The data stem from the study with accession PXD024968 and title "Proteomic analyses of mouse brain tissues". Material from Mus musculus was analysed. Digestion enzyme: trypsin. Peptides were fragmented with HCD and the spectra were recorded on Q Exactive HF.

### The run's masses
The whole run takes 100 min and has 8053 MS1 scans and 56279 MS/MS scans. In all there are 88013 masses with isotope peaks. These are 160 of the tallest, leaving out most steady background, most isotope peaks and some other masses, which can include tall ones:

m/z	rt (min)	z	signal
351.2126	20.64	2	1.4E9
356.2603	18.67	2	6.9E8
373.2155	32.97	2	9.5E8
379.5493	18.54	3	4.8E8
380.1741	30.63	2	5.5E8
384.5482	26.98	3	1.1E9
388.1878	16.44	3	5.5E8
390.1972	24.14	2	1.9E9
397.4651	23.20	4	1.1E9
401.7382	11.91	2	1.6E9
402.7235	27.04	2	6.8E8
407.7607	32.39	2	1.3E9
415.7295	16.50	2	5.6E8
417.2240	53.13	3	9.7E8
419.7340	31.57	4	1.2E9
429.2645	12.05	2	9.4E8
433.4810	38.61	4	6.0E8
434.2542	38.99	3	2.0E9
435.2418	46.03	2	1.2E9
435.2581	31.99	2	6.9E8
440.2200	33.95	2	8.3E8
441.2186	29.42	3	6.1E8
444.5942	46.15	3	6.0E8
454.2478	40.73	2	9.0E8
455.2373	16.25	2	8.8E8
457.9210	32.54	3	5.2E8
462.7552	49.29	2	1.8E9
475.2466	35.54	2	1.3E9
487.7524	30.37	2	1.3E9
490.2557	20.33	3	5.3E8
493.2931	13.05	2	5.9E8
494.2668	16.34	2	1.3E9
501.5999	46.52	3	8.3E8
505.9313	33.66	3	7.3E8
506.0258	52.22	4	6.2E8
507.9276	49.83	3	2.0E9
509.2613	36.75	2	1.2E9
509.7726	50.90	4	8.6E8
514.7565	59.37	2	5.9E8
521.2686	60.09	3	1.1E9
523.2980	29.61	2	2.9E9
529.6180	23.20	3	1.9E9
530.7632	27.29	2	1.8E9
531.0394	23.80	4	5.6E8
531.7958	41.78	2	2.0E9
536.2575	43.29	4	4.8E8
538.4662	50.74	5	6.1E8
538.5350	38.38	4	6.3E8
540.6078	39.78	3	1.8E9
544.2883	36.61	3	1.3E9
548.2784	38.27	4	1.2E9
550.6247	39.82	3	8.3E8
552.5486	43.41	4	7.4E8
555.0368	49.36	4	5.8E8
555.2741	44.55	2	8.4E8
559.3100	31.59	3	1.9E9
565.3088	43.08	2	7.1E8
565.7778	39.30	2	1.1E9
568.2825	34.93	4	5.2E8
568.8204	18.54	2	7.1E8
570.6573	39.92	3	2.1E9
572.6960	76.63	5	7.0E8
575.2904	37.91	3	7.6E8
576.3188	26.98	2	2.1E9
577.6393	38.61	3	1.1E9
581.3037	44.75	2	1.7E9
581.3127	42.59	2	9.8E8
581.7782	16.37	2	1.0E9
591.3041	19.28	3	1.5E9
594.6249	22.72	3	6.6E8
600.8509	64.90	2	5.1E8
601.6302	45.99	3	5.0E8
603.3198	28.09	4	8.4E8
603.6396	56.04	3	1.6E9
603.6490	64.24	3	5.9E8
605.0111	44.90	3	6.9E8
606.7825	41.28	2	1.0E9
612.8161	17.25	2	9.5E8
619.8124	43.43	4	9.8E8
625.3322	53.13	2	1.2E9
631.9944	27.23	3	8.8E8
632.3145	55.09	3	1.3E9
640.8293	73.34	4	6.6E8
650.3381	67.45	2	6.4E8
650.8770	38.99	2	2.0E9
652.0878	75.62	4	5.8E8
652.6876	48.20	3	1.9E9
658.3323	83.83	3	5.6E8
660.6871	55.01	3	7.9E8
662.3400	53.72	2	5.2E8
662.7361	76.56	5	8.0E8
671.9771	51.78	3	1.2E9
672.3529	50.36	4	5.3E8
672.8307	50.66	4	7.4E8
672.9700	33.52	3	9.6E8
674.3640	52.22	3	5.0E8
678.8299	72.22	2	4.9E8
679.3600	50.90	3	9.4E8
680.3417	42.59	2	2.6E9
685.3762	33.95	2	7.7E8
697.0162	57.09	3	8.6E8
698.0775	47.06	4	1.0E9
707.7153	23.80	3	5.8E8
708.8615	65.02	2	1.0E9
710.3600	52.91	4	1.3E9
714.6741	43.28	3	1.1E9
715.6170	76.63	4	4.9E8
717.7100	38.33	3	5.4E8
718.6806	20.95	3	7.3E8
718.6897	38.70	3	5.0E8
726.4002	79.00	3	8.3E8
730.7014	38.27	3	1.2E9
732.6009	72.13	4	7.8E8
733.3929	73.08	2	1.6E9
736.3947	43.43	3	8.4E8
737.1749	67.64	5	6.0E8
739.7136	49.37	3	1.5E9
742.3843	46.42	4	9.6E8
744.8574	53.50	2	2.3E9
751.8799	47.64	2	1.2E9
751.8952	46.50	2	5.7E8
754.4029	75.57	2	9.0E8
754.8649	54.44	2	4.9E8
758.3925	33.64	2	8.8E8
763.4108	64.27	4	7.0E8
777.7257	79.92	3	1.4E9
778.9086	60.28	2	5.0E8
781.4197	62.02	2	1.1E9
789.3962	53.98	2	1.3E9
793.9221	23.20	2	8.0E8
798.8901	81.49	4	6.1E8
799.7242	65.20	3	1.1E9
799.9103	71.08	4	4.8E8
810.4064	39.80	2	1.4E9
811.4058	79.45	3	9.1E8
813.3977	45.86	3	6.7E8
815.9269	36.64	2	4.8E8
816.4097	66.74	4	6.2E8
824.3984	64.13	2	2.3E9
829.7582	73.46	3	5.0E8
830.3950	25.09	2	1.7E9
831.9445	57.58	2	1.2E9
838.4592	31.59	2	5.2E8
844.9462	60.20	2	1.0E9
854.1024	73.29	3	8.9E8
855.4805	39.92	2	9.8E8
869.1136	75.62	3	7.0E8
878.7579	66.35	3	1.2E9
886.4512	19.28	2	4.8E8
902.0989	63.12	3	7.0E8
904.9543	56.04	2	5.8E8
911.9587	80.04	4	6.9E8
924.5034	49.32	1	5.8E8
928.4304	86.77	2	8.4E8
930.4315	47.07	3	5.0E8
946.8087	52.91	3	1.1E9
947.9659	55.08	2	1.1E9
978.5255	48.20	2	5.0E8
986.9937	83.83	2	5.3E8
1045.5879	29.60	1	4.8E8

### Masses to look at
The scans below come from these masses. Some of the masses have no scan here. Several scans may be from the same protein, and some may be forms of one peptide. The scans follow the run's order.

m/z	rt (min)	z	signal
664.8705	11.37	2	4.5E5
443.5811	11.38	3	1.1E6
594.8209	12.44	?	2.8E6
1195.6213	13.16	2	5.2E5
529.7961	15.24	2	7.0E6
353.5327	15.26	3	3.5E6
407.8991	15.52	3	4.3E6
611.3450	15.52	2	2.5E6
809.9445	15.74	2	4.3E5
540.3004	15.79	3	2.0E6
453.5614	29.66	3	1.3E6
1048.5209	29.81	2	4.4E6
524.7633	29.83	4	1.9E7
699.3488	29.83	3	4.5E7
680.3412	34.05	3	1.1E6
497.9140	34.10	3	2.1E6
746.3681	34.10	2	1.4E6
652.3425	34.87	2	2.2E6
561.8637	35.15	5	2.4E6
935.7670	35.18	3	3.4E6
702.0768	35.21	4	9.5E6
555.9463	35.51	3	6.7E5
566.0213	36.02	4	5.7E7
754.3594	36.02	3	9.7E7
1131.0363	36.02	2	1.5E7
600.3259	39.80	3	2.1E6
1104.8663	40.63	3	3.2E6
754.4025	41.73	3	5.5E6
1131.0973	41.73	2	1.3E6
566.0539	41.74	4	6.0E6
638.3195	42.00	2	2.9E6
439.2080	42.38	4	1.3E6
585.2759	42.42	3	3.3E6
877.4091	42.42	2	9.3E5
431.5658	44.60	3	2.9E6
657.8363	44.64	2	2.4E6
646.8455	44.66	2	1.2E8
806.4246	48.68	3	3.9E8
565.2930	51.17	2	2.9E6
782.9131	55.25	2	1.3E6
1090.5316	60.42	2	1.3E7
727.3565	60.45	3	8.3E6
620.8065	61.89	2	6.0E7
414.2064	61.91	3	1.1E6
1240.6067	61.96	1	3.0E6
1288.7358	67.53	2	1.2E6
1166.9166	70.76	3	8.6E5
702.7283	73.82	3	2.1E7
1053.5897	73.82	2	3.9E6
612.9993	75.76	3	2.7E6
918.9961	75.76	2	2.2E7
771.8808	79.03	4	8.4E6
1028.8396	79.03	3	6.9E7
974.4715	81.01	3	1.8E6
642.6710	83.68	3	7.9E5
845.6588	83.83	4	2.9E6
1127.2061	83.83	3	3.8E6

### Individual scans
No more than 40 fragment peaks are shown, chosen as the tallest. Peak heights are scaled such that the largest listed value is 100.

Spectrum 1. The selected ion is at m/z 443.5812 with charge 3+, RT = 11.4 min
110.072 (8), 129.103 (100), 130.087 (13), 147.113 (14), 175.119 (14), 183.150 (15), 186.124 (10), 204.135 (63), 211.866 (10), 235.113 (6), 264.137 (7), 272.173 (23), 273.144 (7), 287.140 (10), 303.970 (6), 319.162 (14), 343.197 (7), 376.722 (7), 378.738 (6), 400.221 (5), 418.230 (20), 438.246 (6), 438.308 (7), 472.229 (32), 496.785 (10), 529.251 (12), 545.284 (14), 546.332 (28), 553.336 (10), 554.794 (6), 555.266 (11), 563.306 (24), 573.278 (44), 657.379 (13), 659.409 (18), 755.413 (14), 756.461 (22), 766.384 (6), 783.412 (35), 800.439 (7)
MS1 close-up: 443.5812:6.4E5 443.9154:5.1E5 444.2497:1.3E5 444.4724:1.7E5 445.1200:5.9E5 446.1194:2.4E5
Top candidate: NRSNTPIKVDGK
Assignment confidence: 99%
From: Glucose-6-phosphate isomerase (Gpi, P06745)
Fragment ions: 129.10 -> y1-H2O, 130.09 -> y1-NH3, 147.11 -> y1, 186.12 -> y2-H2O, 204.14 -> y2, 287.14 -> b5++, 319.16 -> y3, 343.20 -> KVD internal, 378.74 -> y7++, 400.22 -> y4-H2O, 418.23 -> y4, 438.31 -> PIKV internal, 472.23 -> b4, 496.79 -> b9-H2O++, 545.28 -> a5, 546.33 -> y5, 553.34 -> PIKVD internal, 554.79 -> b10-NH3++, 555.27 -> b5-H2O, 563.31 -> b10++, 573.28 -> b5, 659.41 -> y6, 755.41 -> a7, 756.46 -> y7, 766.38 -> b7-NH3, 783.41 -> b7

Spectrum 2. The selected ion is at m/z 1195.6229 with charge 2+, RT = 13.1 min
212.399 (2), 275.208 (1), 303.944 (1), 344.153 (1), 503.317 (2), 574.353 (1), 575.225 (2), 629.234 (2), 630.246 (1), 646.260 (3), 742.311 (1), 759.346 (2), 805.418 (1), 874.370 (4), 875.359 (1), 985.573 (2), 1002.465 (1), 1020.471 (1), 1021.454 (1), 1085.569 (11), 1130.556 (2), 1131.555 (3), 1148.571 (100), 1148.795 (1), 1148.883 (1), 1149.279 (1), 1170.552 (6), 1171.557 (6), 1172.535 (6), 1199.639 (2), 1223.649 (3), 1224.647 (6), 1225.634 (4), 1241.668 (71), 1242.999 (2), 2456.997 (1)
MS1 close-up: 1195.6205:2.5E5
Top candidate: not identified

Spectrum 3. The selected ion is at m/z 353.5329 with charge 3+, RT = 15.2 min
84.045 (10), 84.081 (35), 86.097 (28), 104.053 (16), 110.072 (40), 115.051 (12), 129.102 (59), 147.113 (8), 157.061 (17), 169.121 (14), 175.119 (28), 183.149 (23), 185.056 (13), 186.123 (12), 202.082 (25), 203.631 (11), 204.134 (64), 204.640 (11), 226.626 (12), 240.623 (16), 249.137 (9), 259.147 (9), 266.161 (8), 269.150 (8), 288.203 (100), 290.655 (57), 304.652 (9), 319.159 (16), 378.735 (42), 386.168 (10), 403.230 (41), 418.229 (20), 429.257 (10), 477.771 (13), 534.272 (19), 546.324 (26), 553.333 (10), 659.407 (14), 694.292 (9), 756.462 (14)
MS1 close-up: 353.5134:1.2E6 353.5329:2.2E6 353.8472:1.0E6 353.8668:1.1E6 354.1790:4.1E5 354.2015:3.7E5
Compared with scan 1, this peptide measures about 270.14 Da lighter. Shared peaks include scan 1's y1, y2, y3, y4, y5, y6, y7 and y7++. Shifted by that mass: scan 1's b4 to 202.08 (b2 here).
Top candidate: SNTPIKVDGK
Assignment confidence: 99%
From: Glucose-6-phosphate isomerase (Gpi, P06745)
Fragment ions: 84.08 -> imm(K-NH3), 86.10 -> imm(L/I), 129.10 -> y1-H2O, 147.11 -> y1, 185.06 -> b2-NH3, 186.12 -> y2-H2O, 202.08 -> b2, 204.13 -> y2, 319.16 -> y3, 378.74 -> y7++, 418.23 -> y4, 429.26 -> y8++, 546.32 -> y5, 553.33 -> PIKVD internal, 659.41 -> y6, 756.46 -> y7

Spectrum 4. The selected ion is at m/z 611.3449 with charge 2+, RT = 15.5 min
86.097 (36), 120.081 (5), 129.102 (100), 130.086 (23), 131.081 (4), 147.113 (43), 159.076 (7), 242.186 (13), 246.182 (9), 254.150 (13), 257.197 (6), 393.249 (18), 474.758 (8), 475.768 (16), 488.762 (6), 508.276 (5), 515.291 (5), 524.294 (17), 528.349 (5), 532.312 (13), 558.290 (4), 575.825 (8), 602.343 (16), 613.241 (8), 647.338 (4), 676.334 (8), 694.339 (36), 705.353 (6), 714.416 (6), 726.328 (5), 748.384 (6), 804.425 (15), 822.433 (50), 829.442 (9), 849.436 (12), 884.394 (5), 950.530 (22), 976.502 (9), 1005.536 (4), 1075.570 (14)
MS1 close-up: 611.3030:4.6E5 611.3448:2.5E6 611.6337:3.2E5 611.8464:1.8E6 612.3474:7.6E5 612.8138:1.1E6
Top candidate: ASIKKGEDFVK
Assignment confidence: 99%
From: Malate dehydrogenase, mitochondrial (Mdh2, P08249)
Fragment ions: 86.10 -> imm(L/I), 120.08 -> imm(F), 129.10 -> y1-H2O, 130.09 -> y1-NH3, 131.08 -> a2, 147.11 -> y1, 159.08 -> b2, 242.19 -> IK internal, 246.18 -> y2, 254.15 -> b3-H2O, 257.20 -> KK internal, 393.25 -> y3, 475.77 -> y8++, 488.76 -> b9++, 508.28 -> y4, 528.35 -> b5, 532.31 -> y9++, 575.83 -> y10++, 602.34 -> parent-H2O++, 676.33 -> y6-H2O, 694.34 -> y6, 714.42 -> b7, 804.43 -> y7-H2O, 822.43 -> y7, 829.44 -> b8, 950.53 -> y8, 976.50 -> b9, 1075.57 -> b10
Looks chimeric with: M[Oxidation]AHEGALTGVTTDQKEK (3+), giving 613.24 -> b6, 647.34 -> y5, 726.33 -> b7, 748.38 -> y6, 884.39 -> b9

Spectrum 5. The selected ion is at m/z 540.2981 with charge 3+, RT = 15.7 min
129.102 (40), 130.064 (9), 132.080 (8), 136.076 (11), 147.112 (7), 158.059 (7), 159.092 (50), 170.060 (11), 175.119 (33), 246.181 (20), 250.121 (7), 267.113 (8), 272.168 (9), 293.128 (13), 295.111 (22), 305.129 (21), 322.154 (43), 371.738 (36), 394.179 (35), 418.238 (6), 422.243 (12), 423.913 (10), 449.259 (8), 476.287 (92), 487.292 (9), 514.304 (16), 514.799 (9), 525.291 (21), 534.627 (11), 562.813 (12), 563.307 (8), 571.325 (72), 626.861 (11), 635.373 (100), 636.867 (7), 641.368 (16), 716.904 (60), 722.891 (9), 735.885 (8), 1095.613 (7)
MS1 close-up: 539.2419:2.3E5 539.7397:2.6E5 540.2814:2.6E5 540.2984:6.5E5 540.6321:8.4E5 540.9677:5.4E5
Top candidate: WYKNGVEVRPSKR
Assignment confidence: 99%
From: Myosin-binding protein C, fast-type (Mybpc2, Q5XKE0)
Fragment ions: 136.08 -> imm(Y), 159.09 -> imm(W), 175.12 -> y1, 322.15 -> a2, 371.74 -> y6++, 514.30 -> y9++, 534.63 -> parent-NH3+++, 562.81 -> y10-NH3++, 571.33 -> y10++, 626.86 -> y11-NH3++, 635.37 -> y11++, 716.90 -> y12++, 722.89 -> b12++

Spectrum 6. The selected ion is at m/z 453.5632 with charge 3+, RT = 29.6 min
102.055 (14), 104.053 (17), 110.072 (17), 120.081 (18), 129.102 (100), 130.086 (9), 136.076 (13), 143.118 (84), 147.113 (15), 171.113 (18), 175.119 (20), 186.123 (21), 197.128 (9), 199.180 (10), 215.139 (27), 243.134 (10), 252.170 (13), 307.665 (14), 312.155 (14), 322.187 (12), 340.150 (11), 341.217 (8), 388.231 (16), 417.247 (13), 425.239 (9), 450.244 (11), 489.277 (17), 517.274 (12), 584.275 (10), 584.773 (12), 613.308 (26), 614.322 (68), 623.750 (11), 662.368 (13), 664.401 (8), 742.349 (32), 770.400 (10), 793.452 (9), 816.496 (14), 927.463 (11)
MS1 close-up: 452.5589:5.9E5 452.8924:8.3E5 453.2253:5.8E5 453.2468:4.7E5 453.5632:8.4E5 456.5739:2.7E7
Top candidate: VDGKDVMPEVNR
Assignment confidence: 90%
From: Glucose-6-phosphate isomerase (Gpi, P06745)
Fragment ions: 102.06 -> imm(E), 104.05 -> imm(M), 175.12 -> y1, 307.67 -> b6++, 388.23 -> y3, 517.27 -> y4, 584.28 -> b11-NH3++, 584.77 -> b11-NH3++ M+1, 614.32 -> b6

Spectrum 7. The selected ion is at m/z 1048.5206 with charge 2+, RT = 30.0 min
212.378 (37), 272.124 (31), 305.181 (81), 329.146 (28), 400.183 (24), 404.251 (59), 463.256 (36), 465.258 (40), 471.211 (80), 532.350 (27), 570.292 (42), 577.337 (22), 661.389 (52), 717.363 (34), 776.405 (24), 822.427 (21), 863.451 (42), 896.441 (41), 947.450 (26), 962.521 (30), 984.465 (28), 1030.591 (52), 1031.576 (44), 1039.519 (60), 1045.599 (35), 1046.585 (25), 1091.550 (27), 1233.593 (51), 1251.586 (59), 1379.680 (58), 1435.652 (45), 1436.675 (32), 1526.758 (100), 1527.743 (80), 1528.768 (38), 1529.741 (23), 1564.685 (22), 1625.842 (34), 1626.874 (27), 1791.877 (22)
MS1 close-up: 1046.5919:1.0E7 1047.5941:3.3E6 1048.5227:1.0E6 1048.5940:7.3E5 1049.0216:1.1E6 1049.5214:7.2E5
Top candidate: AAEQAVFKC[Carbamidomethyl]EVSDEKVTGK
Assignment confidence: 99%
From: Myosin-binding protein C, fast-type (Mybpc2, Q5XKE0)
Fragment ions: 272.12 -> b3, 305.18 -> y3, 329.15 -> AEQ internal, 400.18 -> b4, 404.25 -> y4, 471.21 -> b5, 532.35 -> y5, 570.29 -> b6, 661.39 -> y6, 717.36 -> b7, 776.41 -> y7, 863.45 -> y8, 896.44 -> b16++, 962.52 -> y9, 1039.52 -> parent-H2O++, 1091.55 -> y10, 1233.59 -> b11, 1251.59 -> y11, 1379.68 -> y12, 1435.65 -> b13, 1526.76 -> y13, 1564.69 -> b14, 1625.84 -> y14, 1791.88 -> b16

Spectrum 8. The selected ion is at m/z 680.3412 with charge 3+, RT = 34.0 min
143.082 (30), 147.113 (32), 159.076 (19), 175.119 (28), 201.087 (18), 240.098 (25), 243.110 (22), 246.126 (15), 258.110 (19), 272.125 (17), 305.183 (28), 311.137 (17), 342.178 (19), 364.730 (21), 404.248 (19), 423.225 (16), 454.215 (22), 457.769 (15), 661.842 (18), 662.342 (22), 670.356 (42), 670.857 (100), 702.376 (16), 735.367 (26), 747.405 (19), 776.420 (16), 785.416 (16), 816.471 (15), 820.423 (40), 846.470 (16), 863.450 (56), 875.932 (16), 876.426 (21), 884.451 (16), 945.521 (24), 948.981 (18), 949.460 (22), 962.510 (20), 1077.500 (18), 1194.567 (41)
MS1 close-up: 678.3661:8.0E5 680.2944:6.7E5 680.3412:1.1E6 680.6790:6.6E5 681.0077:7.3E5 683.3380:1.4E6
Against scan 7, the neutral mass is about 57.02 Da lighter. The peaks in common include scan 7's b3, y3, y4, y7, y8 and y9. Shifted by that mass: that scan's y11 to 1194.57.
Top candidate: AAEQAVFKCEVSDEKVTGK
Assignment confidence: 99%
From: Myosin-binding protein C, fast-type (Mybpc2, Q5XKE0)
Fragment ions: 143.08 -> b2, 147.11 -> y1, 159.08 -> TG internal, 201.09 -> AE internal, 240.10 -> EQ-H2O internal, 258.11 -> EQ internal, 272.13 -> b3, 305.18 -> y3, 404.25 -> y4, 423.23 -> b8++, 661.84 -> y12++, 662.34 -> y12++ M+1, 735.37 -> y13++, 776.42 -> y7, 820.42 -> y15++, 863.45 -> y8, 875.93 -> y16-NH3++, 876.43 -> y16-NH3++ M+1, 884.45 -> y16++, 948.98 -> y17++, 962.51 -> y9, 1077.50 -> b10, 1194.57 -> y11

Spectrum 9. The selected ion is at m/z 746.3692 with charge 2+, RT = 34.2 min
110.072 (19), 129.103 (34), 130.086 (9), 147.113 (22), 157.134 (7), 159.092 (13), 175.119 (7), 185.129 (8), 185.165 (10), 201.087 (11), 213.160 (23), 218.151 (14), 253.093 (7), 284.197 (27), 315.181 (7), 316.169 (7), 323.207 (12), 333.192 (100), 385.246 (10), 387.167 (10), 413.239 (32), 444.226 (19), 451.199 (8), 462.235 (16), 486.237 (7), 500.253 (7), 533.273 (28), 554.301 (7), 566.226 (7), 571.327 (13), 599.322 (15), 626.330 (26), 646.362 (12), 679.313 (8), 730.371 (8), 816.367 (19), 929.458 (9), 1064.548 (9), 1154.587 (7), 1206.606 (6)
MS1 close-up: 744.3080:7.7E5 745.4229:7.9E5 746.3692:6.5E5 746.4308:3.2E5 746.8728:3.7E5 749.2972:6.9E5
Top candidate: [Gln->pyro-Glu]-QEPPKIHLDC[Carbamidomethyl]SGK
Assignment confidence: 99%
From: Myosin-binding protein C, fast-type (Mybpc2, Q5XKE0)
Fragment ions: 110.07 -> imm(H), 129.10 -> y1-H2O, 130.09 -> y1-NH3, 147.11 -> y1, 323.21 -> PPK internal, 451.20 -> y4, 566.23 -> y5, 626.33 -> y11++, 679.31 -> y6, 816.37 -> y7, 929.46 -> y8, 1154.59 -> y10

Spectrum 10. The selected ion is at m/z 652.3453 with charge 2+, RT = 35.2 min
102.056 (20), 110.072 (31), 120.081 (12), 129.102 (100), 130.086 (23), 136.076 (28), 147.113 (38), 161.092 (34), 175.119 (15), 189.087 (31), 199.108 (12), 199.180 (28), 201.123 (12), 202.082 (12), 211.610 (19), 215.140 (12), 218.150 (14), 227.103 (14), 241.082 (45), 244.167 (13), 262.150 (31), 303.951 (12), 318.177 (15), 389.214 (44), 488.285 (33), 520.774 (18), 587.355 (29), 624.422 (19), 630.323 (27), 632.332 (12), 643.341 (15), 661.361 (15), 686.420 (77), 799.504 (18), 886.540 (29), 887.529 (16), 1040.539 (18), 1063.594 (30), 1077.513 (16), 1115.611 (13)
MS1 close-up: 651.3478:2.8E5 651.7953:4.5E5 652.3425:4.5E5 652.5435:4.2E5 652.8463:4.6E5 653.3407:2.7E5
Top candidate: TSDNSIVVVAGNK
Assignment confidence: 99%
From: Myosin-binding protein C, fast-type (Mybpc2, Q5XKE0)
Fragment ions: 129.10 -> y1-H2O, 130.09 -> y1-NH3, 147.11 -> y1, 161.09 -> a2, 189.09 -> b2, 318.18 -> y3, 389.21 -> y4, 488.29 -> y5, 587.36 -> y6, 643.34 -> parent-H2O++, 686.42 -> y7, 799.50 -> y8, 886.54 -> y9, 1115.61 -> y11

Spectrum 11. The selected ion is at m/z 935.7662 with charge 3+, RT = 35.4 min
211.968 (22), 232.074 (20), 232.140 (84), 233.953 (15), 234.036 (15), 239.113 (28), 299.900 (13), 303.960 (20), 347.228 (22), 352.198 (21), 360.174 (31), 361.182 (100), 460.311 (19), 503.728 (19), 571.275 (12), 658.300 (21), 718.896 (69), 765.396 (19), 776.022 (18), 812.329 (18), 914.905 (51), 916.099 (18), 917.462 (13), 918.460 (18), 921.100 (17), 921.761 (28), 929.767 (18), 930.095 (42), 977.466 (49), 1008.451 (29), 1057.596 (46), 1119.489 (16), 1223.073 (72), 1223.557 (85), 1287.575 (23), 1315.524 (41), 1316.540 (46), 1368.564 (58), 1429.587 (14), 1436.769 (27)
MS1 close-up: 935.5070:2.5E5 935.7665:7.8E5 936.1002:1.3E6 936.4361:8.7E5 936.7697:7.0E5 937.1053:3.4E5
Top candidate: THIEQRPDC[Carbamidomethyl]SSFVIESAERSDEGR
Assignment confidence: 90%
From: Myosin-binding protein C, fast-type (Mybpc2, Q5XKE0)
Fragment ions: 232.14 -> y2, 239.11 -> b2, 352.20 -> b3, 360.17 -> y6++, 361.18 -> y3, 503.73 -> y9++, 765.40 -> b6, 914.91 -> y16++, 929.77 -> parent-H2O+++, 930.10 -> parent-NH3+++, 977.47 -> b8, 1119.49 -> b9-H2O, 1287.58 -> b22++

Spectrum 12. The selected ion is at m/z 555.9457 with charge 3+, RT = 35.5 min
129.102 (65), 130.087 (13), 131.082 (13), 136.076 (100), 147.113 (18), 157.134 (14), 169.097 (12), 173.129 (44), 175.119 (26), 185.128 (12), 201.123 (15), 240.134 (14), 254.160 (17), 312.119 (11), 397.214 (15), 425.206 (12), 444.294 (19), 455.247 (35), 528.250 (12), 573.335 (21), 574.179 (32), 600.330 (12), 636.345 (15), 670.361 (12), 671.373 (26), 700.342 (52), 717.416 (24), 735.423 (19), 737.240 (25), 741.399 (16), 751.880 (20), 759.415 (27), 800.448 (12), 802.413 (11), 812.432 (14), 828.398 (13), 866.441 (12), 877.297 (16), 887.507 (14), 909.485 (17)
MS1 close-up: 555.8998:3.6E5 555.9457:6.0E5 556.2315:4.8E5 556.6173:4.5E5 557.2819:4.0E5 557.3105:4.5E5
Top candidate: YNEDEKKWEGVLR
Assignment confidence: 99%
From: Kelch-like protein 40 (Klhl40, Q9D783)
Fragment ions: 136.08 -> imm(Y), 175.12 -> y1, 444.29 -> y4, 573.34 -> y5, 741.40 -> y6-H2O, 751.88 -> y12++, 759.42 -> y6, 887.51 -> y7

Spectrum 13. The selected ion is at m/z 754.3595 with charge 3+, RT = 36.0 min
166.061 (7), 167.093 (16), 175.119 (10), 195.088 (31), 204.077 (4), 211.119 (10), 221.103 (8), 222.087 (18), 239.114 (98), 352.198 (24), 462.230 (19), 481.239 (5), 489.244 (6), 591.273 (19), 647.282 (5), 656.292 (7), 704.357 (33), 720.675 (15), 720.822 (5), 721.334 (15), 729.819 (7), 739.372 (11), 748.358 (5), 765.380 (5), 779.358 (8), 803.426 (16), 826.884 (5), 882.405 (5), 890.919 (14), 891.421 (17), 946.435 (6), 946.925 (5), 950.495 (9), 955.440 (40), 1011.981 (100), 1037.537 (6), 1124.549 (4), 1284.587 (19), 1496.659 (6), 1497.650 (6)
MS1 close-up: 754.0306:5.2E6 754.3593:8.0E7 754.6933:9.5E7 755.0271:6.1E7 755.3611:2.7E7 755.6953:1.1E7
Top candidate: THIEQRPDC[Carbamidomethyl]SSFVIESAER
Assignment confidence: 99%
From: Myosin-binding protein C, fast-type (Mybpc2, Q5XKE0)
Fragment ions: 175.12 -> y1, 211.12 -> a2, 221.10 -> b2-H2O, 239.11 -> b2, 352.20 -> b3, 462.23 -> y4, 481.24 -> b4, 489.24 -> b8++, 591.27 -> y5, 647.28 -> b11-H2O++, 656.29 -> b11++, 704.36 -> y6, 720.68 -> y18+++, 720.82 -> b12-H2O++, 729.82 -> b12++, 748.36 -> parent-H2O+++, 779.36 -> b13++, 803.43 -> y7, 826.88 -> y14++, 882.41 -> y15-NH3++, 890.92 -> y15++, 891.42 -> b15-H2O++, 946.44 -> y16-H2O++, 946.93 -> y16-NH3++, 950.50 -> y8, 955.44 -> y16++, 1011.98 -> y17++, 1124.55 -> y10, 1284.59 -> y11, 1496.66 -> y13, 1497.65 -> y13 M+1

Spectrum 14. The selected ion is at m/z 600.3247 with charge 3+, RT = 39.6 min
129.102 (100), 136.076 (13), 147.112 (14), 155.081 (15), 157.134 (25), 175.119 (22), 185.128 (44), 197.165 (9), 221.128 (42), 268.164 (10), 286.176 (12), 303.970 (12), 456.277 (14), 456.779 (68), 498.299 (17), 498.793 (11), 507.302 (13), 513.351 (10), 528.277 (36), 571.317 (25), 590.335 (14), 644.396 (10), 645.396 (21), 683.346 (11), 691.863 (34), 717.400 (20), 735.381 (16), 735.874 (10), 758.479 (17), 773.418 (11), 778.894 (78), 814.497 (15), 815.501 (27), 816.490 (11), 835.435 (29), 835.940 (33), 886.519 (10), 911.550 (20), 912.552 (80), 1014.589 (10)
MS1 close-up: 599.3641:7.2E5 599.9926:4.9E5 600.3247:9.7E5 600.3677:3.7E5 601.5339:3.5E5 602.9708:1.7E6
Top candidate: KLSSPPQAEAIRDMVR at M+1
Assignment confidence: 90%
From: N-lysine methyltransferase SMYD2 (Smyd2, Q8R5A0)
Fragment ions: 175.12 -> y1, 683.35 -> y12-NH3++, 691.86 -> y12++, 735.38 -> y13++, 778.89 -> y14++, 835.44 -> y15++, 835.94 -> y15++ M+1

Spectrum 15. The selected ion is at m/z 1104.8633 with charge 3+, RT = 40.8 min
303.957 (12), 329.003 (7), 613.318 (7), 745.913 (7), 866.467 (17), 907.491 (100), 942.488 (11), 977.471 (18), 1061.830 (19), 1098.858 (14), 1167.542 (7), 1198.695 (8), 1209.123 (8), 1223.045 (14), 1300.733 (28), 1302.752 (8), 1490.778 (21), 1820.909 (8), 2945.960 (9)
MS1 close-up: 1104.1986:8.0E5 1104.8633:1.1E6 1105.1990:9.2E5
Top candidate: THIEQRPDC[Carbamidomethyl]SSFVIESAERSDEGRYTIK at M+2
Assignment confidence: 60%
From: Myosin-binding protein C, fast-type (Mybpc2, Q5XKE0), if the peptide is right
Fragment ions: 866.47 -> y7, 977.47 -> b8, 1167.54 -> y20++, 1223.05 -> b21++

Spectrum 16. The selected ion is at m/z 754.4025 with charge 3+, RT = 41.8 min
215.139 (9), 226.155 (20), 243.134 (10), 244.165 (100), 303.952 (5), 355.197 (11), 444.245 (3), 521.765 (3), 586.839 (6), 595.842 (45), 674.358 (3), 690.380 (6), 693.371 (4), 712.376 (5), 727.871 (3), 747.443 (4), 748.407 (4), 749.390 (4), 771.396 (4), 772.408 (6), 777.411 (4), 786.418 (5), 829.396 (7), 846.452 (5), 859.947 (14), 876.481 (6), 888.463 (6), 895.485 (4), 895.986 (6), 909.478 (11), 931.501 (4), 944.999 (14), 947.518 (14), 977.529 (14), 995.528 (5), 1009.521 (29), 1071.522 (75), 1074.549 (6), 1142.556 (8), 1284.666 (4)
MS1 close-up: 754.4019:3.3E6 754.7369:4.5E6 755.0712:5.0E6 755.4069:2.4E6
Top candidate: IEAQNRPFDAK[Methyl]TSVFVAEPK
Assignment confidence: 90%
From: Myosin-2 (Myh2, G3UW82)
Fragment ions: 215.14 -> a2, 226.16 -> y2-H2O, 243.13 -> b2, 244.17 -> y2, 355.20 -> y3-H2O, 444.25 -> y4, 586.84 -> y11-H2O++, 595.84 -> y11++, 690.38 -> y6, 712.38 -> b6, 727.87 -> b13-H2O++, 777.41 -> b14-H2O++, 786.42 -> b14++, 859.95 -> b15++, 876.48 -> y8, 909.48 -> b16++, 945.00 -> b17++, 977.53 -> y9, 1009.52 -> b18++, 1071.52 -> b9, 1074.55 -> y19++, 1142.56 -> b10, 1284.67 -> b11

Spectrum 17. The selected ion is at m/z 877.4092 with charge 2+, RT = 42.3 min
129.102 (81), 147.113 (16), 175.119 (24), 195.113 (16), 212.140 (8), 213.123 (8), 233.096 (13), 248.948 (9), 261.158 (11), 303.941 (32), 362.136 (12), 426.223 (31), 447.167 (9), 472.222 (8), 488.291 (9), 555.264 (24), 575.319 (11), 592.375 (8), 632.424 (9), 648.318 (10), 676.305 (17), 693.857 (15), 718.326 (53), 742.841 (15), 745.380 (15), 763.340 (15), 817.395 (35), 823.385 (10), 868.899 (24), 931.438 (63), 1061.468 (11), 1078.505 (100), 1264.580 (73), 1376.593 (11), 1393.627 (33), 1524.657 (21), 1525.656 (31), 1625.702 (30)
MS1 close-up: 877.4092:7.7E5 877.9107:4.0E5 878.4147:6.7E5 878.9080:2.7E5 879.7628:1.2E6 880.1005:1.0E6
Top candidate: KTMEWFNVYEHNR
Assignment confidence: 99%
From: Myosin-binding protein C, fast-type (Mybpc2, Q5XKE0)
Fragment ions: 175.12 -> y1, 212.14 -> b2-H2O, 213.12 -> b2-NH3, 233.10 -> TM internal, 362.14 -> TME internal, 426.22 -> y3, 447.17 -> MEW internal, 472.22 -> b4-H2O, 555.26 -> y4, 648.32 -> a5, 676.31 -> b5, 718.33 -> y5, 817.40 -> y6, 823.39 -> b6, 868.90 -> parent-NH3++, 931.44 -> y7, 1061.47 -> y8-NH3, 1078.51 -> y8, 1264.58 -> y9, 1376.59 -> y10-NH3, 1393.63 -> y10, 1524.66 -> y11, 1525.66 -> y11 M+1, 1625.70 -> y12

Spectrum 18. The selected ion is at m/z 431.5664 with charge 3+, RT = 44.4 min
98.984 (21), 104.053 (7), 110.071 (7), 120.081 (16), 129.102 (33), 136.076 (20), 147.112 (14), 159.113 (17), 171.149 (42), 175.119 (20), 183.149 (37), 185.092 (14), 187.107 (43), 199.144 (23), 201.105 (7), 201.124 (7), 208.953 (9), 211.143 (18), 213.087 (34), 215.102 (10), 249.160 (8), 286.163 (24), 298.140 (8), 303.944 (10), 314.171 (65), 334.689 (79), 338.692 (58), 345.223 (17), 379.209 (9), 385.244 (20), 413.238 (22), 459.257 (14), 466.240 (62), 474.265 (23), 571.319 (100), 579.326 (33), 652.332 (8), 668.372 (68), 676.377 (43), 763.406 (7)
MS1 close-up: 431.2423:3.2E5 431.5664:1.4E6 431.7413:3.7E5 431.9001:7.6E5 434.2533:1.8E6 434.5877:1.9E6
Top candidate: VVDVPDPPEAVR
Assignment confidence: 99%
From: Myosin-binding protein C, fast-type (Mybpc2, Q5XKE0)
Fragment ions: 171.15 -> a2, 175.12 -> y1, 185.09 -> PD-CO internal, 187.11 -> VD-CO internal, 199.14 -> b2, 213.09 -> PD internal, 215.10 -> VD internal, 286.16 -> y5++, 298.14 -> PEA internal, 314.17 -> b3, 334.69 -> y6++, 345.22 -> y3, 385.24 -> a4, 413.24 -> b4, 474.27 -> y4, 571.32 -> y5, 668.37 -> y6

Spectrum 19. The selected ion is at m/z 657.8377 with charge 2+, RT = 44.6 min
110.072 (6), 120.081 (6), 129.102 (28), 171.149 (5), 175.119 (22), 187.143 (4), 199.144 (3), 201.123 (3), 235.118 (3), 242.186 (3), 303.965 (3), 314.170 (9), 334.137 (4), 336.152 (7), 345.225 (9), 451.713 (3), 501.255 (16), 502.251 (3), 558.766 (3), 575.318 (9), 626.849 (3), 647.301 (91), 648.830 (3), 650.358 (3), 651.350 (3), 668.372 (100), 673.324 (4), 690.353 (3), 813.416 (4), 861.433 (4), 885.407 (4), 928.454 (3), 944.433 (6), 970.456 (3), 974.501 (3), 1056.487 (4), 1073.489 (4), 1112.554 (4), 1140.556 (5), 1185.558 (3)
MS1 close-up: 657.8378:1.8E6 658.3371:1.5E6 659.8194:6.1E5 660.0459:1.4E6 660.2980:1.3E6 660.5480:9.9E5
Top candidate: no peptide assigned

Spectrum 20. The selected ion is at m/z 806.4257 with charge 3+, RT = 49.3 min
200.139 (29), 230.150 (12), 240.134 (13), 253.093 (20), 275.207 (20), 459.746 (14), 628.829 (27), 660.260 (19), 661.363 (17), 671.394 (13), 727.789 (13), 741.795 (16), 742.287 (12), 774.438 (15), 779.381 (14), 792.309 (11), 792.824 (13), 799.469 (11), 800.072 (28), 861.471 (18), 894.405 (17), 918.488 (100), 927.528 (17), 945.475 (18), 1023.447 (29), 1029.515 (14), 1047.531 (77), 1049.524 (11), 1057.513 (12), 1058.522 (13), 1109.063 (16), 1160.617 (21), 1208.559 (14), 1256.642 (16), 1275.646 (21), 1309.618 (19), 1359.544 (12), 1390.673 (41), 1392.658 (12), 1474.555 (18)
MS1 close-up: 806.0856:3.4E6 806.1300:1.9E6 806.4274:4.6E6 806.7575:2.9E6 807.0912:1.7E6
Top candidate: no peptide assigned

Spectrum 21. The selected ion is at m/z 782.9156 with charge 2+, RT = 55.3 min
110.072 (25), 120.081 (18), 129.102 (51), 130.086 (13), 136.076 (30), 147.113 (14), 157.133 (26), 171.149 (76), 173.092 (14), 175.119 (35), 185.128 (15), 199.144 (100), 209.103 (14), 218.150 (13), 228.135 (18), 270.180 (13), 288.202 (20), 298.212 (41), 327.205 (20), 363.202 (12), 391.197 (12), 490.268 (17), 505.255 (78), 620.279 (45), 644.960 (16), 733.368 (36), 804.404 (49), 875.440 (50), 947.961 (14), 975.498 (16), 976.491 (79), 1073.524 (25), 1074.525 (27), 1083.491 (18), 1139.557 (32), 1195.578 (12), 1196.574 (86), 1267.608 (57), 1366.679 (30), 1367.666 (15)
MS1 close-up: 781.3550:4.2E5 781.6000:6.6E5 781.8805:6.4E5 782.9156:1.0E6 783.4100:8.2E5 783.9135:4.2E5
Top candidate: VVVAGYTAALN[Deamidated]C[Carbamidomethyl]AVR
Assignment confidence: 99%
From: Myosin-binding protein C, fast-type (Mybpc2, Q5XKE0)
Fragment ions: 136.08 -> imm(Y), 157.13 -> AL-CO internal, 171.15 -> a2, 173.09 -> TA internal, 175.12 -> y1, 185.13 -> AL internal, 199.14 -> b2, 228.14 -> VAG internal, 270.18 -> VVA internal, 298.21 -> b3, 327.21 -> VVAG internal, 391.20 -> VAGY internal, 505.26 -> y4, 620.28 -> y5, 733.37 -> y6, 804.40 -> y7, 875.44 -> y8, 976.49 -> y9, 1139.56 -> y10, 1196.57 -> y11, 1267.61 -> y12, 1366.68 -> y13

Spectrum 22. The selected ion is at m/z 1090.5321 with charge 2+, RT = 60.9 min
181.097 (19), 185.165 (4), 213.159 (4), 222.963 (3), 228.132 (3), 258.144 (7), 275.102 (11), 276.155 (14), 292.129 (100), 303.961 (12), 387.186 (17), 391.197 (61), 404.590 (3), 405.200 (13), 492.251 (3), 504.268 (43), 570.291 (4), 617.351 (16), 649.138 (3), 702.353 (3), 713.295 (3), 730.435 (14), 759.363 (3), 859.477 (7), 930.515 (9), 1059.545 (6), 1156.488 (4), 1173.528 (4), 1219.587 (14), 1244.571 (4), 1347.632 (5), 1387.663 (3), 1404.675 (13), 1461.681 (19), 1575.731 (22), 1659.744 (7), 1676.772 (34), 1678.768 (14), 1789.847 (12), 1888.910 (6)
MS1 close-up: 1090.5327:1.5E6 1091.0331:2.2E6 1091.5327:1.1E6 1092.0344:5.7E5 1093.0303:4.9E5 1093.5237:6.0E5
Top candidate: YQVITNGGQC[Carbamidomethyl]EAELIVEEK
Assignment confidence: 99%
From: Myosin-binding protein C, fast-type (Mybpc2, Q5XKE0)
Fragment ions: 185.17 -> VI-CO internal, 213.16 -> VI internal, 228.13 -> QV internal, 258.14 -> y2-H2O, 275.10 -> b2-NH3, 276.16 -> y2, 292.13 -> b2, 387.19 -> y3-H2O, 391.20 -> b3, 405.20 -> y3, 504.27 -> y4, 617.35 -> y5, 702.35 -> b6-NH3, 730.44 -> y6, 759.36 -> b7-NH3, 859.48 -> y7, 930.52 -> y8, 1059.55 -> y9, 1219.59 -> y10, 1347.63 -> y11, 1387.66 -> y12-NH3, 1404.68 -> y12, 1461.68 -> y13, 1575.73 -> y14, 1659.74 -> b15-NH3, 1676.77 -> b15, 1789.85 -> y16, 1888.91 -> y17

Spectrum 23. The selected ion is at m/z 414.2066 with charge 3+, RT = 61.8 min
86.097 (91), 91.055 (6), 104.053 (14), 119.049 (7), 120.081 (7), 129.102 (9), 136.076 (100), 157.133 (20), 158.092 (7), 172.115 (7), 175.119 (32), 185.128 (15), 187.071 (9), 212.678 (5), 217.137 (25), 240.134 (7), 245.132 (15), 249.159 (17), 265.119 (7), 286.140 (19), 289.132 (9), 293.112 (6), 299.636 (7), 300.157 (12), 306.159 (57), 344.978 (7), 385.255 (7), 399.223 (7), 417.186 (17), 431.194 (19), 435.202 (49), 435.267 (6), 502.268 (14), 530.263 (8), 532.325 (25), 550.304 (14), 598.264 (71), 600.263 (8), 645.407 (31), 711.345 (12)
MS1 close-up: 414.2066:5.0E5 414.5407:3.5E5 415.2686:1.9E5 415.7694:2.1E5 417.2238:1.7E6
Top candidate: MIEGVLYEMR
Assignment confidence: 99%
From: Myosin-binding protein C, fast-type (Mybpc2, Q5XKE0)
Fragment ions: 86.10 -> imm(L/I), 104.05 -> imm(M), 136.08 -> imm(Y), 158.09 -> y1-NH3, 175.12 -> y1, 187.07 -> EG internal, 217.14 -> a2, 245.13 -> b2, 265.12 -> YE-CO internal, 286.14 -> EGV internal, 289.13 -> y2-NH3, 293.11 -> YE internal, 299.64 -> y4++, 300.16 -> IEG internal, 306.16 -> y2, 399.22 -> IEGV internal, 417.19 -> y3-H2O, 431.19 -> b4, 435.20 -> y3, 502.27 -> a5, 530.26 -> b5, 598.26 -> y4, 711.35 -> y5

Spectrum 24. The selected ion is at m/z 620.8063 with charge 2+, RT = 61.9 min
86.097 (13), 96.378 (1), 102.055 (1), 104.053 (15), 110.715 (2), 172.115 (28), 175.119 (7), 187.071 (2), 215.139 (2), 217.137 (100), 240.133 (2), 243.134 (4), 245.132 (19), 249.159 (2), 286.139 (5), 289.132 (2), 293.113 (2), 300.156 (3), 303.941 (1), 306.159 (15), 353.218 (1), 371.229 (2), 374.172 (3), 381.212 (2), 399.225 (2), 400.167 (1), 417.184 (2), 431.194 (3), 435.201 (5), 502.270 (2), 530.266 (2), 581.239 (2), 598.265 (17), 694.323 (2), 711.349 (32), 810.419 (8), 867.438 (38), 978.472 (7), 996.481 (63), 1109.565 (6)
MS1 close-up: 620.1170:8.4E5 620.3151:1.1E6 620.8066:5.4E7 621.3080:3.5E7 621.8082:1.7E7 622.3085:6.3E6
Same neutral mass as scan 23, in a different charge state and at about the same time. Shared peaks include that scan's b2, b4, b5, y1, y2, y3, y4 and y5.
Top candidate: MIEGVLYEMR
Assignment confidence: 99%
From: Myosin-binding protein C, fast-type (Mybpc2, Q5XKE0)
Fragment ions: 86.10 -> imm(L/I), 102.06 -> imm(E), 104.05 -> imm(M), 175.12 -> y1, 187.07 -> EG internal, 215.14 -> IE-CO internal, 217.14 -> a2, 243.13 -> IE internal, 245.13 -> b2, 286.14 -> EGV internal, 289.13 -> y2-NH3, 293.11 -> YE internal, 300.16 -> IEG internal, 306.16 -> y2, 374.17 -> b3, 399.23 -> IEGV internal, 431.19 -> b4, 435.20 -> y3, 502.27 -> a5, 530.27 -> b5, 581.24 -> y4-NH3, 598.27 -> y4, 694.32 -> y5-NH3, 711.35 -> y5, 810.42 -> y6, 867.44 -> y7, 978.47 -> y8-H2O, 996.48 -> y8, 1109.57 -> y9

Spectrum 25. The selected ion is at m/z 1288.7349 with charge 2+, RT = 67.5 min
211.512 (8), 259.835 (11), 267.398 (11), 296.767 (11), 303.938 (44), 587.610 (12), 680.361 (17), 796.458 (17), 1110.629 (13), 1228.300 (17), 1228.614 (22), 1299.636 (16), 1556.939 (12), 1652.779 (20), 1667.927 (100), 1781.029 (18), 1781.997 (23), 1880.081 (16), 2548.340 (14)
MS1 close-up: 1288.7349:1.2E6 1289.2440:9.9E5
Top candidate: VGEALNLVIPFQGKPRPQVVWTK
Assignment confidence: 60%
From: Myosin-binding protein C, fast-type (Mybpc2, Q5XKE0), if the peptide is right
Fragment ions: 680.36 -> b7-NH3, 796.46 -> b8, 1110.63 -> y9, 1667.93 -> y14, 1781.03 -> y15, 1880.08 -> y16

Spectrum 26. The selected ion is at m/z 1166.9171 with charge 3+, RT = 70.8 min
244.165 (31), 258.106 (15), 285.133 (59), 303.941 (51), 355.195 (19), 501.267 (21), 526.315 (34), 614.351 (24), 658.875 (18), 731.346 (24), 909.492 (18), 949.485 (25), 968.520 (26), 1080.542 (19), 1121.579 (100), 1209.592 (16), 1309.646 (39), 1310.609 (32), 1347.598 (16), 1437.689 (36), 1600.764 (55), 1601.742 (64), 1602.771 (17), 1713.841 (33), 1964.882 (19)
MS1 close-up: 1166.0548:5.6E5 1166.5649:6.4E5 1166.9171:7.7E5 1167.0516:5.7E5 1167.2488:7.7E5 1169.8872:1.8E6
Top candidate: FHKLVIDDVRPEDEGDYTFVPDGYALSLSAK at M+2
Assignment confidence: 60%
From: Myosin-binding protein C, fast-type (Mybpc2, Q5XKE0), if the peptide is right
Fragment ions: 285.13 -> b2, 526.32 -> b4, 909.49 -> y9, 968.52 -> b8, 1121.58 -> y11

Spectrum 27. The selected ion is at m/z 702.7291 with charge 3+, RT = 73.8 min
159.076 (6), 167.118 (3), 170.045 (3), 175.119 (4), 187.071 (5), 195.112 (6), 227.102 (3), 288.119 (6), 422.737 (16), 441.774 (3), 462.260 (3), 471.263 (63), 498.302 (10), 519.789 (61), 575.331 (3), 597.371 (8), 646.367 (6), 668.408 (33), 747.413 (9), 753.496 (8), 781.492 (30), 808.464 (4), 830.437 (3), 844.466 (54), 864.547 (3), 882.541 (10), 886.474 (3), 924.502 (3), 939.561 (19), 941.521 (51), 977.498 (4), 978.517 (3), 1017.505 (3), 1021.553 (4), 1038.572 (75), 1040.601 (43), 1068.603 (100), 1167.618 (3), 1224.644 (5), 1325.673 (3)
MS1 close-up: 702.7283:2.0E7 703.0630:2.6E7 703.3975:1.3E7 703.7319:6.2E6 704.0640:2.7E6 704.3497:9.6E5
Top candidate: LRLDVAITGEPPPTATWLR
Assignment confidence: 99%
From: Myosin-binding protein C, fast-type (Mybpc2, Q5XKE0)
Fragment ions: 159.08 -> TG internal, 167.12 -> PP-CO internal, 175.12 -> y1, 187.07 -> GE internal, 195.11 -> PP internal, 227.10 -> EP internal, 288.12 -> TGE internal, 422.74 -> y7++, 441.77 -> b8++, 462.26 -> y8-H2O++, 471.26 -> y8++, 498.30 -> b4, 519.79 -> y9++, 575.33 -> y4, 597.37 -> b5, 646.37 -> y5, 668.41 -> b6, 747.41 -> y6, 753.50 -> a7, 781.49 -> b7, 844.47 -> y7, 882.54 -> b8, 939.56 -> b9, 941.52 -> y8, 1021.55 -> y9-NH3, 1038.57 -> y9, 1068.60 -> b10, 1167.62 -> y10, 1224.64 -> y11, 1325.67 -> y12

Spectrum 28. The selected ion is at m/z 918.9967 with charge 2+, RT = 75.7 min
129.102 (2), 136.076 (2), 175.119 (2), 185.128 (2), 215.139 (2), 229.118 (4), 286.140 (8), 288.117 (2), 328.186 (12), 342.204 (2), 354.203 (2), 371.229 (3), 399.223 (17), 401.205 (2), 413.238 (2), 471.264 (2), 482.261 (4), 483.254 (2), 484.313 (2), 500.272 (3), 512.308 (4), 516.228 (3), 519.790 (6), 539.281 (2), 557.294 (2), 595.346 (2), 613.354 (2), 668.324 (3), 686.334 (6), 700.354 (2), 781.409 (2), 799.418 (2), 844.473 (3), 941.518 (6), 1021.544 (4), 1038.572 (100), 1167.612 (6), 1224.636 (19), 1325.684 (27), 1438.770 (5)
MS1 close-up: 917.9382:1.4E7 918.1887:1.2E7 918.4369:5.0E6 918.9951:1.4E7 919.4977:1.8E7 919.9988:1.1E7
Relative to scan 27, the neutral mass is about 269.19 Da lighter. The peaks in common include that scan's y7, y8, y8++, y9, y9++, y10, y11 and y12. Moved by the same mass: scan 27's b4 to 229.12 (b2 here), b5 to 328.19 (b3 here), b6 to 399.22 (b4 here), b7 to 512.31 (b5 here), b8 to 613.35 (b6 here).
Top candidate: LDVAITGEPPPTATWLR
Assignment confidence: 99%
From: Myosin-binding protein C, fast-type (Mybpc2, Q5XKE0)
Fragment ions: 175.12 -> y1, 185.13 -> AI internal, 215.14 -> IT internal, 229.12 -> b2, 286.14 -> DVA internal, 288.12 -> TGE internal, 328.19 -> b3, 371.23 -> a4, 399.22 -> b4, 401.21 -> ITGE internal, 471.26 -> y8++, 484.31 -> a5, 512.31 -> b5, 519.79 -> y9++, 595.35 -> b6-H2O, 613.35 -> b6, 781.41 -> b8-H2O, 799.42 -> b8, 844.47 -> y7, 941.52 -> y8, 1021.54 -> y9-NH3, 1038.57 -> y9, 1167.61 -> y10, 1224.64 -> y11, 1325.68 -> y12, 1438.77 -> y13

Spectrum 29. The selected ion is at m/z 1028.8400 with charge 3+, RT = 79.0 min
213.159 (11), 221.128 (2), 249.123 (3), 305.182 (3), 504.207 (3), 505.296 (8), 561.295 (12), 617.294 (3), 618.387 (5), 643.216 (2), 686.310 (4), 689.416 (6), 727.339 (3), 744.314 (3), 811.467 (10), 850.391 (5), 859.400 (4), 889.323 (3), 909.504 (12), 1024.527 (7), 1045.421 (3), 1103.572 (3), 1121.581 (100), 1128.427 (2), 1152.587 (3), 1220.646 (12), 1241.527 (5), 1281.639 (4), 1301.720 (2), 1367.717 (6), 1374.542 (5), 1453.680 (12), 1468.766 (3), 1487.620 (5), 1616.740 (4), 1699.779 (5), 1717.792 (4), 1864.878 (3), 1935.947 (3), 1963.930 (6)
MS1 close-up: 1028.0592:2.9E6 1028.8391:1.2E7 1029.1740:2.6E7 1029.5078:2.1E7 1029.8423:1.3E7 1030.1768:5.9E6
Top candidate: LVIDDVRPEDEGDYTFVPDGYALSLSAK
Assignment confidence: 99%
From: Myosin-binding protein C, fast-type (Mybpc2, Q5XKE0)
Fragment ions: 213.16 -> b2, 221.13 -> TF-CO internal, 249.12 -> TF internal, 305.18 -> y3, 504.21 -> PDGYA internal, 505.30 -> y5, 561.30 -> y11++, 617.29 -> PDGYAL internal, 618.39 -> y6, 643.22 -> PEDEGD internal, 689.42 -> y7, 727.34 -> b13++, 811.47 -> b7, 850.39 -> b15-H2O++, 859.40 -> b15++, 909.50 -> y9, 1024.53 -> y10, 1103.57 -> y11-H2O, 1121.58 -> y11, 1152.59 -> b10, 1220.65 -> y12, 1281.64 -> b11, 1367.72 -> y13, 1453.68 -> b13, 1468.77 -> y14, 1616.74 -> b14, 1699.78 -> b15-H2O, 1717.79 -> b15, 1963.93 -> b17

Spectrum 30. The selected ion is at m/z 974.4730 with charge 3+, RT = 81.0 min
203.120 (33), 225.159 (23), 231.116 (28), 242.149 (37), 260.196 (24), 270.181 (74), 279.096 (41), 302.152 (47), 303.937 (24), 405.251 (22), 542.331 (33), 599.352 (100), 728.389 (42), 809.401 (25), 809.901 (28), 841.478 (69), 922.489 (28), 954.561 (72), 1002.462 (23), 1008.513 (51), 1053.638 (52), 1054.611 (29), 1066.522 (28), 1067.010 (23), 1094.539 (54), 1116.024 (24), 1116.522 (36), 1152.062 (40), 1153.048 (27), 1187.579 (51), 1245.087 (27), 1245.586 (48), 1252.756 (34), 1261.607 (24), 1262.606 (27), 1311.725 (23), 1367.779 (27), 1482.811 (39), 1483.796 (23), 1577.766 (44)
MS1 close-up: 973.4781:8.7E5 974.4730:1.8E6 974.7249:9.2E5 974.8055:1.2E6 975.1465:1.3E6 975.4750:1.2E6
Top candidate: LGVYDADGDGDFDVDDAKVLLEGPGGLAK
Assignment confidence: 99%
From: Isoform 2 of Aspartyl/asparaginyl beta-hydroxylase (Asph, Q8BSY0-2) (or a close relative)
Fragment ions: 242.15 -> GLA internal, 270.18 -> b3, 279.10 -> YD internal, 542.33 -> y6, 599.35 -> y7, 728.39 -> y8, 841.48 -> y9, 922.49 -> y18++, 954.56 -> y10, 1008.51 -> y20++, 1053.64 -> y11, 1094.54 -> y22++, 1152.06 -> y23++, 1153.05 -> b22-H2O++, 1187.58 -> y24++, 1245.09 -> y25++, 1245.59 -> y25++ M+1, 1252.76 -> y13, 1367.78 -> y14, 1482.81 -> y15

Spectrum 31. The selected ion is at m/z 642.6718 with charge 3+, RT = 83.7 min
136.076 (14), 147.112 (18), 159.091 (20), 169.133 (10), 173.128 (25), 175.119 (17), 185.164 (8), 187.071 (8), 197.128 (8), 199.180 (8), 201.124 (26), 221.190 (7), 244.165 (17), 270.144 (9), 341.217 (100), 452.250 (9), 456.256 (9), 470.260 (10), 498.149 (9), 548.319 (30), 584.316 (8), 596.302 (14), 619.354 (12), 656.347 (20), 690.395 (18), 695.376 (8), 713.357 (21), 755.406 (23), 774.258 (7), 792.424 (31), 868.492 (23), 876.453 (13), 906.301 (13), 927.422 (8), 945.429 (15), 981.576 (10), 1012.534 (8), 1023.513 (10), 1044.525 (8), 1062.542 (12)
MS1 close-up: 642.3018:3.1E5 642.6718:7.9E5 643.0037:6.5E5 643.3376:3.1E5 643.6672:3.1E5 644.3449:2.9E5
Top candidate: VTSVGEDWAILVWEPPK
Assignment confidence: 99%
From: Myosin-binding protein C, fast-type (Mybpc2, Q5XKE0)
Fragment ions: 147.11 -> y1, 159.09 -> imm(W), 173.13 -> a2, 187.07 -> GE internal, 201.12 -> b2, 244.17 -> y2, 270.14 -> b3-H2O, 341.22 -> y3, 452.25 -> y4-H2O, 470.26 -> y4, 755.41 -> y6, 868.49 -> y7, 927.42 -> b9-H2O, 945.43 -> b9, 981.58 -> y8

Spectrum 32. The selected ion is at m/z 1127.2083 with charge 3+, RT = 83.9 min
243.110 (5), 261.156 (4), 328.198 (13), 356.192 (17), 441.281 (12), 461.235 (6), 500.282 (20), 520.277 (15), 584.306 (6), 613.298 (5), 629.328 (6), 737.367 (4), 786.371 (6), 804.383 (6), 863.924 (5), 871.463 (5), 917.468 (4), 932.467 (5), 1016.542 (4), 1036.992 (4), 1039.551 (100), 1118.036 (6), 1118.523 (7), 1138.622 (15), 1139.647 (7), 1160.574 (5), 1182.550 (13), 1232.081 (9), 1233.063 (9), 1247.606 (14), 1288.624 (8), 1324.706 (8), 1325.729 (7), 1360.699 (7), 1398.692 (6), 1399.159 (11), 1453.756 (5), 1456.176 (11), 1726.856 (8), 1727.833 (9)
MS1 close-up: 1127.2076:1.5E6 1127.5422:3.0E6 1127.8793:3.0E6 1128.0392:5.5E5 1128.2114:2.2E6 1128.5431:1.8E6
Top candidate: IGAGGIDGYLVEYCLEGSEEWVPANKEPVER
Assignment confidence: 99%
From: Myosin-binding protein C, fast-type (Mybpc2, Q5XKE0)
Fragment ions: 243.11 -> GAGG internal, 328.20 -> a5, 356.19 -> b5, 500.28 -> y4, 520.28 -> y9++, 584.31 -> b7, 629.33 -> y5, 786.37 -> b9-H2O, 804.38 -> b9, 863.92 -> y15++, 871.46 -> y7, 917.47 -> b10, 1016.54 -> b11, 1039.55 -> y9, 1118.04 -> y19++, 1138.62 -> y10, 1182.55 -> y20++, 1232.08 -> y21++, 1288.62 -> y22++, 1324.71 -> y11, 1453.76 -> y12, 1456.18 -> y25++, 1726.86 -> y15

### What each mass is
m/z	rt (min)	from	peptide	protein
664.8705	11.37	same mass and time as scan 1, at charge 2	NRSNTPIKVDGK	Gpi
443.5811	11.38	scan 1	NRSNTPIKVDGK	Gpi
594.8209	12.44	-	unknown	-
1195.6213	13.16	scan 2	unknown	-
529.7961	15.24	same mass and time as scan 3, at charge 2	SNTPIKVDGK	Gpi
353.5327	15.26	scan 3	SNTPIKVDGK	Gpi
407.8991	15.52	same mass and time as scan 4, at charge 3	ASIKKGEDFVK	Mdh2
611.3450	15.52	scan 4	ASIKKGEDFVK	Mdh2
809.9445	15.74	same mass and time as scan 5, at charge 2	WYKNGVEVRPSKR	Mybpc2
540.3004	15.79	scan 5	WYKNGVEVRPSKR	Mybpc2
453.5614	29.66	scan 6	VDGKDVMPEVNR	Gpi
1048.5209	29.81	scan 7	AAEQAVFKC[Carbamidomethyl]EVSDEKVTGK	Mybpc2
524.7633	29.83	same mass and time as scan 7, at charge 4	AAEQAVFKC[Carbamidomethyl]EVSDEKVTGK	Mybpc2
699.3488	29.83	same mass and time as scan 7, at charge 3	AAEQAVFKC[Carbamidomethyl]EVSDEKVTGK	Mybpc2
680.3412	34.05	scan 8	AAEQAVFKCEVSDEKVTGK	Mybpc2
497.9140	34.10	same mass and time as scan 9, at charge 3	[Gln->pyro-Glu]-QEPPKIHLDC[Carbamidomethyl]SGK	Mybpc2
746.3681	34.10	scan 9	[Gln->pyro-Glu]-QEPPKIHLDC[Carbamidomethyl]SGK	Mybpc2
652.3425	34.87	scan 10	TSDNSIVVVAGNK	Mybpc2
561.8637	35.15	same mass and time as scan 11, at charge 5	THIEQRPDC[Carbamidomethyl]SSFVIESAERSDEGR	Mybpc2
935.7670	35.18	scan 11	THIEQRPDC[Carbamidomethyl]SSFVIESAERSDEGR	Mybpc2
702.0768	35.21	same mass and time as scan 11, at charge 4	THIEQRPDC[Carbamidomethyl]SSFVIESAERSDEGR	Mybpc2
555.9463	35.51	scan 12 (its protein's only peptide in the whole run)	YNEDEKKWEGVLR	Klhl40 (rests on one peptide)
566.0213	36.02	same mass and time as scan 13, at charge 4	THIEQRPDC[Carbamidomethyl]SSFVIESAER	Mybpc2
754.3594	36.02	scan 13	THIEQRPDC[Carbamidomethyl]SSFVIESAER	Mybpc2
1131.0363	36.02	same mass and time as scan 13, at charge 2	THIEQRPDC[Carbamidomethyl]SSFVIESAER	Mybpc2
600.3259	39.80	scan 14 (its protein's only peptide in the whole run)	KLSSPPQAEAIRDMVR at M+1	Smyd2 (rests on one peptide)
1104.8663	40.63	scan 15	THIEQRPDC[Carbamidomethyl]SSFVIESAERSDEGRYTIK at M+2 (uncertain)	Mybpc2, if the peptide is right
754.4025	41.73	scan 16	IEAQNRPFDAK[Methyl]TSVFVAEPK	Myh2
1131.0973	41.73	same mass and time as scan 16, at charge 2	IEAQNRPFDAK[Methyl]TSVFVAEPK	Myh2
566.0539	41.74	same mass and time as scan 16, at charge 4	IEAQNRPFDAK[Methyl]TSVFVAEPK	Myh2
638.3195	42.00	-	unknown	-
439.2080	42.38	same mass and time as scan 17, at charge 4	KTMEWFNVYEHNR	Mybpc2
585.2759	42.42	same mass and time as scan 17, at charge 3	KTMEWFNVYEHNR	Mybpc2
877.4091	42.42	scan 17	KTMEWFNVYEHNR	Mybpc2
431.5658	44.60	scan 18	VVDVPDPPEAVR	Mybpc2
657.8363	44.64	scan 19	unknown	-
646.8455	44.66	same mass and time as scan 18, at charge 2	VVDVPDPPEAVR	Mybpc2
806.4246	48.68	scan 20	unknown	-
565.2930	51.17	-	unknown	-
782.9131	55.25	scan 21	VVVAGYTAALN[Deamidated]C[Carbamidomethyl]AVR	Mybpc2
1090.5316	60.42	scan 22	YQVITNGGQC[Carbamidomethyl]EAELIVEEK	Mybpc2
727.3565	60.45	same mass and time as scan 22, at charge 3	YQVITNGGQC[Carbamidomethyl]EAELIVEEK	Mybpc2
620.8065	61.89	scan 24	MIEGVLYEMR	Mybpc2
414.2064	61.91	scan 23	MIEGVLYEMR	Mybpc2
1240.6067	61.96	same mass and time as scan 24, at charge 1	MIEGVLYEMR	Mybpc2
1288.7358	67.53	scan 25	VGEALNLVIPFQGKPRPQVVWTK (uncertain)	Mybpc2, if the peptide is right
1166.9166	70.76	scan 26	FHKLVIDDVRPEDEGDYTFVPDGYALSLSAK at M+2 (uncertain)	Mybpc2, if the peptide is right
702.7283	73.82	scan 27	LRLDVAITGEPPPTATWLR	Mybpc2
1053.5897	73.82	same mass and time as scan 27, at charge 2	LRLDVAITGEPPPTATWLR	Mybpc2
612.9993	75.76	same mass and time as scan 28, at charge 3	LDVAITGEPPPTATWLR	Mybpc2
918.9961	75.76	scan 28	LDVAITGEPPPTATWLR	Mybpc2
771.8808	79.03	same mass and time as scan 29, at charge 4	LVIDDVRPEDEGDYTFVPDGYALSLSAK	Mybpc2
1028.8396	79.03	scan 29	LVIDDVRPEDEGDYTFVPDGYALSLSAK	Mybpc2
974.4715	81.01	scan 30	LGVYDADGDGDFDVDDAKVLLEGPGGLAK	Asph (or a close relative)
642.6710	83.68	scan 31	VTSVGEDWAILVWEPPK	Mybpc2
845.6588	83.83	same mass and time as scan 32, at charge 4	IGAGGIDGYLVEYCLEGSEEWVPANKEPVER	Mybpc2
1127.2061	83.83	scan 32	IGAGGIDGYLVEYCLEGSEEWVPANKEPVER	Mybpc2

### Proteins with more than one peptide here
- Scans 1, 3 and 6: 3 peptides of Glucose-6-phosphate isomerase (Gpi, P06745). These scans cover residues 105-124 of its 558 residues.
- Scans 5, 7, 8, 9, 10, 11, 13, 17, 18, 21, 22, 23, 24, 27, 28, 29, 31 and 32: 16 peptides of Myosin-binding protein C, fast-type (Mybpc2, Q5XKE0). These scans cover residues 414-432, 447-478, 490-517, 531-575, 587-610, 630-658, 698-707, 758-788, 970-982 and 1053-1067 of its 1136 residues. Scans 15, 25 and 26 may belong here too.